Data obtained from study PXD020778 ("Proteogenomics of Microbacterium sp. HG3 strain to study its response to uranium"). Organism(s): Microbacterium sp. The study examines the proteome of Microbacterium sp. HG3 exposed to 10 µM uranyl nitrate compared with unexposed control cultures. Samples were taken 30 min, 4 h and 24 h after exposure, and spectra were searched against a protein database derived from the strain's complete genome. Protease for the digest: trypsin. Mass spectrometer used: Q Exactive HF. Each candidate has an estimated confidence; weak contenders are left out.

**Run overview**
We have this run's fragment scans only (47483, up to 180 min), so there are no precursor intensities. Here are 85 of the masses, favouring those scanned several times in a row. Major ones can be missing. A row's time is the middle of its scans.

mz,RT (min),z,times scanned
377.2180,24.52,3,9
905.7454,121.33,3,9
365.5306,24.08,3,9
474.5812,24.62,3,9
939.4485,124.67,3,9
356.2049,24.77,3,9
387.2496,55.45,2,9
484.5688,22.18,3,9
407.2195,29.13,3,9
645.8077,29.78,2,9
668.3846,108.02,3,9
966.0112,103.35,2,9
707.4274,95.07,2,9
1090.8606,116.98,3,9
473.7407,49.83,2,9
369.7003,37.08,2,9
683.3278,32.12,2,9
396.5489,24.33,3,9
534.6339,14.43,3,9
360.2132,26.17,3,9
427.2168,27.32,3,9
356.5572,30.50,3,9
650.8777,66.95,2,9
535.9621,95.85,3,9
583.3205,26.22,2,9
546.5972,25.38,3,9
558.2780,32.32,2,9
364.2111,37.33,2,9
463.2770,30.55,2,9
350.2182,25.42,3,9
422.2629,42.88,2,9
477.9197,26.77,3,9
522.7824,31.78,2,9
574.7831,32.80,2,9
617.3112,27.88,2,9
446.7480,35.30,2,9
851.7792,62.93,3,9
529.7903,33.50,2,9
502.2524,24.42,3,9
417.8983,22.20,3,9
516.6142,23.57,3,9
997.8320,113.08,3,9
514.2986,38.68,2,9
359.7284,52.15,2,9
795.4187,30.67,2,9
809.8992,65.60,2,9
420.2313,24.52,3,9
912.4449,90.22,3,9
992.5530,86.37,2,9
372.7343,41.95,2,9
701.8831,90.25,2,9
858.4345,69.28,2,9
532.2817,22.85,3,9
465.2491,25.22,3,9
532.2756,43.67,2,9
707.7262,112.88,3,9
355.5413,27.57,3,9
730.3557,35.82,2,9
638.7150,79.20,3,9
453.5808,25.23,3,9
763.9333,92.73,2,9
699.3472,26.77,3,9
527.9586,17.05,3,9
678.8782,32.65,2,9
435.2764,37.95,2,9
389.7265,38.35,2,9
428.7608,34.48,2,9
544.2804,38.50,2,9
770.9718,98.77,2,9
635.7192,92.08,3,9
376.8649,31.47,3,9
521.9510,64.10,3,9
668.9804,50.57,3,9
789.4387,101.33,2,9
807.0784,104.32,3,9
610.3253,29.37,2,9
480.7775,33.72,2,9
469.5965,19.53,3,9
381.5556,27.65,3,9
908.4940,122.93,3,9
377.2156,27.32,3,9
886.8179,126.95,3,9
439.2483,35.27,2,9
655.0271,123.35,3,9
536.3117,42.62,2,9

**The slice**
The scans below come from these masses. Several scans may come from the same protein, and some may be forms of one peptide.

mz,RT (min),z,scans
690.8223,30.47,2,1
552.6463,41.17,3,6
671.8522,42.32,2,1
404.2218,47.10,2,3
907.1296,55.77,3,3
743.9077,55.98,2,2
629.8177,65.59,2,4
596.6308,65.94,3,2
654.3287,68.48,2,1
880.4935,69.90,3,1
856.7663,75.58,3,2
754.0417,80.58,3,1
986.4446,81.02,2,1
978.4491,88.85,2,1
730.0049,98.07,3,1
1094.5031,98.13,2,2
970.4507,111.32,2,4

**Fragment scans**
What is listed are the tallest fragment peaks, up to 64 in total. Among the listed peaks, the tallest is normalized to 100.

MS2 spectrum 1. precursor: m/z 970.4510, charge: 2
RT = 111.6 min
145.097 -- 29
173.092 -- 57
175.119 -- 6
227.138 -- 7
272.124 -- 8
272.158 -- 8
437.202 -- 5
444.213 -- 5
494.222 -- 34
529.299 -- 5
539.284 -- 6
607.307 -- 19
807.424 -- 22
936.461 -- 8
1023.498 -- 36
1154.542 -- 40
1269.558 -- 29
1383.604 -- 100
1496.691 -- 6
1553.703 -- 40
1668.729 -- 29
Assignments:
175.12,y1 +R
437.20,y3 +MM
494.22,y4 +G
607.31,y5 +L
807.42,y7 +SL
936.46,y8 +E
1023.50,y9 +S
1154.54,y10 +M
1269.56,y11 +D
1383.60,y12 +N
1496.69,y13 +I
1553.70,y14 +G
1668.73,y15 +D
173.09,b2 +TA
272.16,b3 +V
444.21,b5 +DG
539.28,b6-H2O
145.10,a2
272.12,int VDG
Hits:
- TAVDGINDMSESLLGMMR [secure, 99%]
From: WXG100 family type VII secretion target (MLI01_16300, A0A4Y4B7P8, Microbacterium maritypicum)

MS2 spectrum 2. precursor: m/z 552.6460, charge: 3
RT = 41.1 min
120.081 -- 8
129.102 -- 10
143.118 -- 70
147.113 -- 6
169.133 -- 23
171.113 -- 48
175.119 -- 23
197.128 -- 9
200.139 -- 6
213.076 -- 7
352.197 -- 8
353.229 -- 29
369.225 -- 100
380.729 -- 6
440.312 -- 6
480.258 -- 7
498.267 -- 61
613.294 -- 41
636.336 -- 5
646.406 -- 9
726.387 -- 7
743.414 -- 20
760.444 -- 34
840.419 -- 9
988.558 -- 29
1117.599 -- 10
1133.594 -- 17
Assignments:
175.12,y1 +R
369.23,y3 +PP
498.27,y4 +E
613.29,y5 +D
840.42,y7 +NL
1133.59,y10 +PPV
743.41,y13++ +PVR
171.11,b2 +VA
352.20,y3-NH3
480.26,y4-H2O
143.12,a2
169.13,int PV-CO
197.13,int PV
353.23,int PVR
636.34,int PPVNLD
646.41,int PVRPPV
Hits:
- VAPVRPPVNLDEPPR [secure, 99%]
From: General stress protein 17M-like domain-containing protein (PWF71_10960, A0AAJ5SK05, Microbacterium maritypicum)

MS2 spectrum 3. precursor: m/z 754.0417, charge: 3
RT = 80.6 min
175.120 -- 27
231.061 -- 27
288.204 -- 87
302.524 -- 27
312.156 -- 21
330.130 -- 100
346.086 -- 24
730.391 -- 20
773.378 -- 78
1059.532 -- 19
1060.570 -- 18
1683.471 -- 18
Assignments:
175.12,y1 +R
288.20,y2 +L
773.38,y7
1059.53,y10 +TGK
231.06,b2 +DD
330.13,b3 +V
Hits:
- DDVLGVFGDPSVTGKPTGDDLR [probable, 90%]

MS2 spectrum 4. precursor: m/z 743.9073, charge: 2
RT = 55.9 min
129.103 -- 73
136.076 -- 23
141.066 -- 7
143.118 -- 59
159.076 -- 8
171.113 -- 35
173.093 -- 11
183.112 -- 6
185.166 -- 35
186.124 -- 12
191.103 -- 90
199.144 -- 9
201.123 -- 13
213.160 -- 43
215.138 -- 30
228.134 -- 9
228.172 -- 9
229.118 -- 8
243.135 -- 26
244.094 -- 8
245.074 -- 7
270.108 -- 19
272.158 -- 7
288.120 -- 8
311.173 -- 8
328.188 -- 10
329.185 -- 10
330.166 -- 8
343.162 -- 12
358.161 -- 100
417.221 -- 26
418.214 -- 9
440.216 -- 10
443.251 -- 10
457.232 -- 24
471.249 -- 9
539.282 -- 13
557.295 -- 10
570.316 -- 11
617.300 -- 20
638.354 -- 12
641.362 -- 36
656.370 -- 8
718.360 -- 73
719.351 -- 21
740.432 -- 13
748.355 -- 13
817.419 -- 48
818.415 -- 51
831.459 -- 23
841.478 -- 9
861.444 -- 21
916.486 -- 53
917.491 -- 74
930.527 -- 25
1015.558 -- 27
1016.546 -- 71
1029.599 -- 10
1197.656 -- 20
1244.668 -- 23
Assignments:
191.10,y2 +TA
831.46,y8
930.53,y9 +V
1029.60,y10 +V
171.11,b2 +GI
228.13,b3 +G
329.19,b4 +T
557.30,b6 +EV
656.37,b7 +V
1197.66,b12
173.09,y2-H2O
272.16,y3-H2O
311.17,b4-H2O
440.22,b5-H2O
539.28,b6-H2O
638.35,b7-H2O
143.12,a2
270.11,int GTE-H2O
288.12,int GTE
328.19,int EVV
330.17,int TEV
343.16,int NEV
Hits:
- GIGTEVVLGKNEVTA [secure, 99%]

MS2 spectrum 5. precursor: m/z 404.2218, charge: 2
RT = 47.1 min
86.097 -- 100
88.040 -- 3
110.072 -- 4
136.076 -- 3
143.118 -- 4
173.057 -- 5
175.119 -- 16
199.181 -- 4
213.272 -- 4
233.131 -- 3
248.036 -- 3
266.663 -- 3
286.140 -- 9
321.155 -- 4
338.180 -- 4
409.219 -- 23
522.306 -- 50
Assignments:
175.12,y1 +R
338.18,y2 +Y
409.22,y3 +A
522.31,y4 +L
173.06,b2 +DG
286.14,b3 +L
321.16,y2-NH3
88.04,a1
86.10,Imm-L/I
136.08,Imm-Y
Hits:
- DGLLAYR [secure, 99%]

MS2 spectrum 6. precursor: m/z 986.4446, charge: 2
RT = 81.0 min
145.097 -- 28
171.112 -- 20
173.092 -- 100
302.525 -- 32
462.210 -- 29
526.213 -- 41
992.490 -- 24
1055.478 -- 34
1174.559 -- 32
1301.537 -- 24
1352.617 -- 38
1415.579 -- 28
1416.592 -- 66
Compared with scan 1, this peptide measures about 31.99 Da heavier. Recurring here: that scan's b2. Shifted by that mass: scan 1's y4 to 526.21, y9 to 1055.48, y11 to 1301.54, y12 to 1415.58.
Assignments:
526.21,y4
1055.48,y9
1301.54,y11 +DM
1415.58,y12 +N
173.09,b2 +TA
462.21,y4-CH4SO
145.10,a2
171.11,int AV
Hits:
- TAVDGINDMSESLLGM(+15.99)M(+15.99)R [probable, 90%]
From: WXG100 family type VII secretion target (MLI01_16300, A0A4Y4B7P8, Microbacterium maritypicum)

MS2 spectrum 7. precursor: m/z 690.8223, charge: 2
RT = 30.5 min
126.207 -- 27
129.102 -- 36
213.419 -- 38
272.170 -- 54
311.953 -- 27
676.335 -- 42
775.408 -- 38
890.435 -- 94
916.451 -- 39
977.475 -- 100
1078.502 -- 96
Assignments:
272.17,y2 +PR
676.34,y5 +EQF
775.41,y6 +V
890.44,y7 +D
977.48,y8 +S
1078.50,y9 +T
Hits:
- GSGTTSDVEQFPR [secure, 99%]
From: LLM class flavin-dependent oxidoreductase (F6W70_01985, A0AAD3ZZA0, Microbacterium maritypicum)

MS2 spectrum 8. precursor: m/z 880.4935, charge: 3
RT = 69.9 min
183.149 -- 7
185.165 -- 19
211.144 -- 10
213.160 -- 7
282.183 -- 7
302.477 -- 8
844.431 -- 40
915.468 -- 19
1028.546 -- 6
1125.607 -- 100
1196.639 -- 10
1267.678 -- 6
Assignments:
844.43,y7
915.47,y8 +A
1028.55,y9 +L
1125.61,y10 +P
1196.64,y11 +A
1267.68,y12 +A
213.16,b2 +IV
185.17,a2
183.15,int PL-CO
211.14,int PL
282.18,int APL
Hits:
- IVLDHLGKPAVGTAAAPLAPSAEWVR [probable, 90%]

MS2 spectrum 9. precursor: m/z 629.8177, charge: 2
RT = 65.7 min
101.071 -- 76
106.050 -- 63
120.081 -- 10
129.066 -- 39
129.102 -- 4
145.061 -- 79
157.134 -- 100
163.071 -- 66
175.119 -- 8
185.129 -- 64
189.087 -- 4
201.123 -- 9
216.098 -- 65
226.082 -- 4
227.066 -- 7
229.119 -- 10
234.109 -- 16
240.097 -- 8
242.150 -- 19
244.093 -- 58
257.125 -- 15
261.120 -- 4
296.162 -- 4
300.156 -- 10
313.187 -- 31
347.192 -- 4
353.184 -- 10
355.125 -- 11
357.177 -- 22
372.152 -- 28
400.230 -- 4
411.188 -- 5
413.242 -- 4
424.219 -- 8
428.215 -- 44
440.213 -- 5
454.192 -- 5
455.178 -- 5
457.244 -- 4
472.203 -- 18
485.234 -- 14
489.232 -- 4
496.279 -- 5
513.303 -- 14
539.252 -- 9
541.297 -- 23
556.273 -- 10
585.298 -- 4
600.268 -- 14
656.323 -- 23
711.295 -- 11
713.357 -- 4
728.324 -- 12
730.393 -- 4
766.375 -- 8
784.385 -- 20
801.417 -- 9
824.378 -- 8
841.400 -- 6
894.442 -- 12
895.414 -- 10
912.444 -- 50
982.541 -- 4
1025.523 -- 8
Assignments:
106.05,y1 +S
163.07,y2 +G
234.11,y3 +A
347.19,y4 +L
185.13,b2 +AI
313.19,b3 +Q
428.22,b4 +D
541.30,b5 +L
656.32,b6 +D
784.39,b7 +Q
912.44,b8 +Q
1025.52,b9 +L
145.06,y2-H2O
216.10,y3-H2O
457.24,y5-H2O
585.30,y6-H2O
296.16,b3-NH3
411.19,b4-NH3
766.38,b7-H2O
894.44,b8-H2O
895.41,b8-NH3
157.13,a2
513.30,a5
129.07,int AG
201.12,int DL-CO
229.12,int DL
242.15,int IQ
244.09,int QD
257.13,int QQ
357.18,int IQD
372.15,int DQQ
472.20,int QDLD
485.23,int LDQQ
101.07,Imm-Q
Hits:
- AIQDLDQQLAGS [secure, 99%]
From: WXG100 family type VII secretion target (MLI01_16300, A0A4Y4B7P8, Microbacterium maritypicum)

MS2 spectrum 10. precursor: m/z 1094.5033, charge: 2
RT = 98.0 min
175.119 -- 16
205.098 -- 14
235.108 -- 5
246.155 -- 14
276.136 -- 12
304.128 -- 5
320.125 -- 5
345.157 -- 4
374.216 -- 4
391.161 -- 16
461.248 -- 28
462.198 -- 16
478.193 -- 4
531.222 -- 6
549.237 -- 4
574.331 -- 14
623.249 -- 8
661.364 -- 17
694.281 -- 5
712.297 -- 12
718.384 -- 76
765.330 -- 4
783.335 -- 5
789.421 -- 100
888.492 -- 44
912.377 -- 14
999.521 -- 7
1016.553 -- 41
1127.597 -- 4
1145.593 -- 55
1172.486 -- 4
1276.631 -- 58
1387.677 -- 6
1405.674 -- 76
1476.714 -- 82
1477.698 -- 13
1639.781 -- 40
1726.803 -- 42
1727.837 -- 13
Assignments:
175.12,y1 +R
246.16,y2 +A
374.22,y3 +Q
461.25,y4 +S
574.33,y5 +L
661.36,y6 +S
718.38,y7 +G
789.42,y8 +A
888.49,y9 +V
1016.55,y10 +Q
1145.59,y11 +E
1276.63,y12 +M
1405.67,y13 +E
1476.71,y14 +A
1639.78,y15 +Y
1726.80,y16 +S
391.16,b4
462.20,b5 +A
549.24,b6 +S
712.30,b7 +Y
783.34,b8 +A
912.38,b9 +E
999.52,y10-NH3
1387.68,y13-H2O
531.22,b6-H2O
694.28,b7-H2O
765.33,b8-H2O
205.10,int FG
235.11,int YA
276.14,int FGA
320.13,int DFG
Hits:
- ADFGASYAEMEQVAGSLSQAR [secure, 99%]
From: WXG100 family type VII secretion target (MLI01_16300, A0A4Y4B7P8, Microbacterium maritypicum)

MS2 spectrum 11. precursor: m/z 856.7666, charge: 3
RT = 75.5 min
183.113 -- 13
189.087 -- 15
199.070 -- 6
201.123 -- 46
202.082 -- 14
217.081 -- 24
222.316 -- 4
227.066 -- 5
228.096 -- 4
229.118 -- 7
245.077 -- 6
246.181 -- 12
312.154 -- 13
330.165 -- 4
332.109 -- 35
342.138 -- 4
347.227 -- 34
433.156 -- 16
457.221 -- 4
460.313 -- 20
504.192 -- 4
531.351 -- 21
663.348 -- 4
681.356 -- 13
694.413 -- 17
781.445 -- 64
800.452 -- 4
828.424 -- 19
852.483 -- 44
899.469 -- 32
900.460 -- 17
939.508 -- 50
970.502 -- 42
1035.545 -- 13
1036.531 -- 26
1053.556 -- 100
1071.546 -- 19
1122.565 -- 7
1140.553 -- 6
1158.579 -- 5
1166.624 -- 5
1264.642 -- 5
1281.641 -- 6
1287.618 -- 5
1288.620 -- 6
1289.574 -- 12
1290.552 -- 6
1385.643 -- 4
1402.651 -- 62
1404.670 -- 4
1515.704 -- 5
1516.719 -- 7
Assignments:
246.18,y2 +VK
347.23,y3 +T
460.31,y4 +L
531.35,y5 +A
694.41,y6 +Y
781.45,y7 +S
852.48,y8 +A
939.51,y9 +S
1053.56,y10 +N
201.12,b2 +IS
330.17,b3 +E
681.36,b6 +LTH
828.42,b7 +F
899.47,b8 +A
970.50,b9 +A
1071.55,b10 +T
1158.58,b11 +S
1287.62,b12 +E
1402.65,b13 +D
1035.55,y10-H2O
1036.53,y10-NH3
1264.64,y12-NH3
183.11,b2-H2O
312.15,b3-H2O
663.35,b6-H2O
189.09,int TS
199.07,int SE-H2O
202.08,int NS
217.08,int SE
227.07,int ED-H2O
229.12,int DI
245.08,int ED
332.11,int SED
433.16,int TSED
457.22,int THFA
1288.62,b12 isotope
Hits:
- ISELTHFAATSEDINSASYALTVK [secure, 99%]

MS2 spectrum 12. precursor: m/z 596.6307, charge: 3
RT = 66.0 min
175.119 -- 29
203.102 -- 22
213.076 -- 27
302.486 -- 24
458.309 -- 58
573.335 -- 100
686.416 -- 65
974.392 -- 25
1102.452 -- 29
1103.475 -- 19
Assignments:
175.12,y1 +R
458.31,y4 +LLG
573.34,y5 +D
686.42,y6 +L
974.39,b8
1102.45,b9 +Q
203.10,a2
Hits:
- TEDRELDDQLDLLGR [probable, 90%]

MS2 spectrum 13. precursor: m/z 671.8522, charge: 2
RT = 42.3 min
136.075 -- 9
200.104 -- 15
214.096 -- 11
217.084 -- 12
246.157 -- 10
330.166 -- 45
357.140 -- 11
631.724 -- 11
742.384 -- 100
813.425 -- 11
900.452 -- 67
Assignments:
246.16,y2 +AR
742.38,y8
813.43,y9 +A
900.45,y10 +S
217.08,b2 +TD
330.17,b3 +L
200.10,int GAA
Hits:
- TDLISAPGAAAEAR [probable, 90%]

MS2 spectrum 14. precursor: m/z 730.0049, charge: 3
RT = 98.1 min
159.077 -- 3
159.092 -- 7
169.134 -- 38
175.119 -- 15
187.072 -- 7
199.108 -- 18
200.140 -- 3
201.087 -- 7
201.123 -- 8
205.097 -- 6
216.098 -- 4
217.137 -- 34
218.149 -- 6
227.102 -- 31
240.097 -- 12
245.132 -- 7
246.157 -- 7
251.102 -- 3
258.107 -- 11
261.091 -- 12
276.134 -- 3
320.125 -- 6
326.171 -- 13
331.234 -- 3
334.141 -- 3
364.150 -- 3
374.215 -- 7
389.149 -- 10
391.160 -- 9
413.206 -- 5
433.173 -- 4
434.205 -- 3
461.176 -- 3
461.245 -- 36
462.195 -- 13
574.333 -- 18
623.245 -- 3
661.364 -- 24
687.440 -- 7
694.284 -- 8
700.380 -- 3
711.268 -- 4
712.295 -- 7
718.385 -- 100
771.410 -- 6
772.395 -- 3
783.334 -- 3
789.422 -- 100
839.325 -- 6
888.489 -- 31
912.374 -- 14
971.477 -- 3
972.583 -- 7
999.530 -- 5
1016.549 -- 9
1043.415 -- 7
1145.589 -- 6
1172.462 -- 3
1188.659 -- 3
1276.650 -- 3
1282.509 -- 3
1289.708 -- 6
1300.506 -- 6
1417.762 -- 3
The same neutral mass as scan 10, at another charge and at about the same time. Shared peaks include scan 10's y5, y6, y7, y8, y9, y10, y11 and y12.
Assignments:
175.12,y1 +R
246.16,y2 +A
374.22,y3 +Q
461.25,y4 +S
574.33,y5 +L
661.36,y6 +S
718.39,y7 +G
789.42,y8 +A
888.49,y9 +V
1016.55,y10 +Q
1145.59,y11 +E
1276.65,y12 +M
187.07,b2 +AD
334.14,b3 +F
391.16,b4 +G
462.20,b5 +A
712.30,b7 +SY
783.33,b8 +A
912.37,b9 +E
1043.42,b10 +M
1172.46,b11 +E
1300.51,b12 +Q
700.38,y7-H2O
771.41,y8-H2O
772.40,y8-NH3
999.53,y10-NH3
694.28,b7-H2O
1282.51,b12-H2O
159.08,a2
434.21,a5
201.09,int AE
201.12,int SL
205.10,int FG
216.10,int SQ
240.10,int EQ-H2O
251.10,int SY
258.11,int EQ
261.09,int EM
276.13,int FGA
320.13,int DFG
364.15,int YAE
389.15,int MEQ
Hits:
- ADFGASYAEMEQVAGSLSQAR [secure, 99%]
From: WXG100 family type VII secretion target (MLI01_16300, A0A4Y4B7P8, Microbacterium maritypicum)
Further peaks fit a co-eluting peptide: IMPEVSLQTSEWVLKDLAK [z=3] - y2 218.15, b2 245.13, y3 331.23, y6 687.44, y8 972.58, y10 1188.66, y11 1289.71, y12 1417.76

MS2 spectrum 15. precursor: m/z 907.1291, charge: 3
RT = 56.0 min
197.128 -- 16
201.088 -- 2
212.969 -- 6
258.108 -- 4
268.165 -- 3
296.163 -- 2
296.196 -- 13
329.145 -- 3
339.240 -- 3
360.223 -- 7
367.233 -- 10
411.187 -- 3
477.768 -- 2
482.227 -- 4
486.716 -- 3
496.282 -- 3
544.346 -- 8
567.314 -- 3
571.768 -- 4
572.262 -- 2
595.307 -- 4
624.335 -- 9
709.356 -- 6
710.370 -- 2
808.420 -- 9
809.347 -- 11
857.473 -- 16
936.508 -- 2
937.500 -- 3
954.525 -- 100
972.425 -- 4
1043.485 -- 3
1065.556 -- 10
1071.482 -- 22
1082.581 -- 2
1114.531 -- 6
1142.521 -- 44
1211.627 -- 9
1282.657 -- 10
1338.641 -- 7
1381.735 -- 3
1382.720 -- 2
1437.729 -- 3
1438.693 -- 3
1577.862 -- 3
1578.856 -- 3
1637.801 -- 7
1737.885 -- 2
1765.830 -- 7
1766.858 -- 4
Assignments:
360.22,y3 +NVK
544.35,y5 +AI
857.47,y8 +PTD
954.53,y9 +P
477.77,y9++
1082.58,y10 +Q
1211.63,y11 +E
1282.66,y12 +A
1381.74,y13 +V
1577.86,y15 +PV
809.35,b7
972.43,b8 +Y
486.72,b8++
1071.48,b9 +V
1142.52,b10 +A
571.77,b10++
1338.64,b12 +PV
1437.73,b13 +V
1637.80,b15 +AE
1765.83,b16 +Q
936.51,y9-H2O
937.50,y9-NH3
1065.56,y10-NH3
1043.49,a9
1114.53,a10
197.13,int PV
201.09,int AE
258.11,int EQ
268.17,int VAP
296.16,int PPT
296.20,int PVV
329.15,int AEQ
367.23,int VAPV
411.19,int PPTD
482.23,int PPTDA
595.31,int PPTDAI
624.34,int PVVAEQ
1578.86,y15 isotope
Hits:
- (+42.01)-SSDRPSHYVAPVVAEQPPTDAINVK [secure, 99%]
From: ABC transporter permease (MLI01_17750, A0A4Y4B8Z2, Microbacterium maritypicum)

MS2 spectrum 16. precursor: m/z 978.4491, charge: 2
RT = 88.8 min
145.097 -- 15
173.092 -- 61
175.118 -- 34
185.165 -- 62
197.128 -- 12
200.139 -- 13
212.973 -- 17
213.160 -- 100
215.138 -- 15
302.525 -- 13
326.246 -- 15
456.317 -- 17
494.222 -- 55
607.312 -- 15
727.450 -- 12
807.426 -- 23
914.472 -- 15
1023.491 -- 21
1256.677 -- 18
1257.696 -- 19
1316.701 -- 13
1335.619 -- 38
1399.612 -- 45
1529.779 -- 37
Compared with scan 1, this peptide measures about 16.00 Da heavier. Recurring here: scan 1's b2, y1, y4, y5, y7 and y9. Shifted by that mass: scan 1's y12 to 1399.61.
Assignments:
175.12,y1 +R
494.22,y4 +GMM
607.31,y5 +L
807.43,y7 +SL
1023.49,y9 +SE
1399.61,y12 +NDM(+15.99)
173.09,b2 +TA
145.10,a2
Hits:
- TAVDGINDM(+15.99)SESLLGMMR [probable, 90%]
From: WXG100 family type VII secretion target (MLI01_16300, A0A4Y4B7P8, Microbacterium maritypicum)

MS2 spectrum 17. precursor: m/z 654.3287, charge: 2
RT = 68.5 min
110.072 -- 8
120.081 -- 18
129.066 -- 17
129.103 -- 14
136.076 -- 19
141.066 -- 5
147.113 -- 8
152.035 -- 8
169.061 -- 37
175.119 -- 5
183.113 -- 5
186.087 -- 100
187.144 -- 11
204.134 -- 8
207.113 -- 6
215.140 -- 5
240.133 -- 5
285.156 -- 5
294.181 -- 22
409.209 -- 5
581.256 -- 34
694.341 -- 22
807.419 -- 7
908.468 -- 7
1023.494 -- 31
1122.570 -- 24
Assignments:
147.11,y1 +K
294.18,y2 +F
409.21,y3 +D
581.26,y5 +GD
694.34,y6 +L
807.42,y7 +L
908.47,y8 +T
1023.49,y9 +D
1122.57,y10 +V
186.09,b2 +GQ
285.16,b3 +V
129.10,y1-H2O
169.06,b2-NH3
187.14,int TL-CO
215.14,int TL
120.08,Imm-F
Hits:
- GQVDTLLGDDFK [secure, 99%]
From: WXG100 family type VII secretion target (MLI01_16300, A0A4Y4B7P8, Microbacterium maritypicum)

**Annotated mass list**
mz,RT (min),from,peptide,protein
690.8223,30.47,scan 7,GSGTTSDVEQFPR,LLM class flavin-dependent oxidoreductase (A0AAD3ZZA0)
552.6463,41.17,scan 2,VAPVRPPVNLDEPPR,General stress protein 17M-like domain-containing protein (A0AAJ5SK05)
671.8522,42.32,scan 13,TDLISAPGAAAEAR,-
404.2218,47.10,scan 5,DGLLAYR,-
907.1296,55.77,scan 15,(+42.01)-SSDRPSHYVAPVVAEQPPTDAINVK,ABC transporter permease (A0A4Y4B8Z2)
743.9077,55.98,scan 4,GIGTEVVLGKNEVTA,-
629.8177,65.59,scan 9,AIQDLDQQLAGS,WXG100 family type VII secretion target (A0A4Y4B7P8)
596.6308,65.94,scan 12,TEDRELDDQLDLLGR,-
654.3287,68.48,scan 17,GQVDTLLGDDFK,WXG100 family type VII secretion target (A0A4Y4B7P8)
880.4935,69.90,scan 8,IVLDHLGKPAVGTAAAPLAPSAEWVR,-
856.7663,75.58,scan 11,ISELTHFAATSEDINSASYALTVK,-
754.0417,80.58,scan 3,DDVLGVFGDPSVTGKPTGDDLR,-
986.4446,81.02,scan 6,TAVDGINDMSESLLGM(+15.99)M(+15.99)R,WXG100 family type VII secretion target (A0A4Y4B7P8)
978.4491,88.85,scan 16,TAVDGINDM(+15.99)SESLLGMMR,WXG100 family type VII secretion target (A0A4Y4B7P8)
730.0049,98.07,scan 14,ADFGASYAEMEQVAGSLSQAR,WXG100 family type VII secretion target (A0A4Y4B7P8)
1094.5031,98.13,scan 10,ADFGASYAEMEQVAGSLSQAR,WXG100 family type VII secretion target (A0A4Y4B7P8)
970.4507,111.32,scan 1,TAVDGINDMSESLLGMMR,WXG100 family type VII secretion target (A0A4Y4B7P8)

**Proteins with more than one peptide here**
- Scans 1, 6, 9, 10, 14, 16 and 17: 4 peptides of WXG100 family type VII secretion target (MLI01_16300, A0A4Y4B7P8, Microbacterium maritypicum). These scans cover residues 2-22, 34-45 and 66-95 of its 95 residues.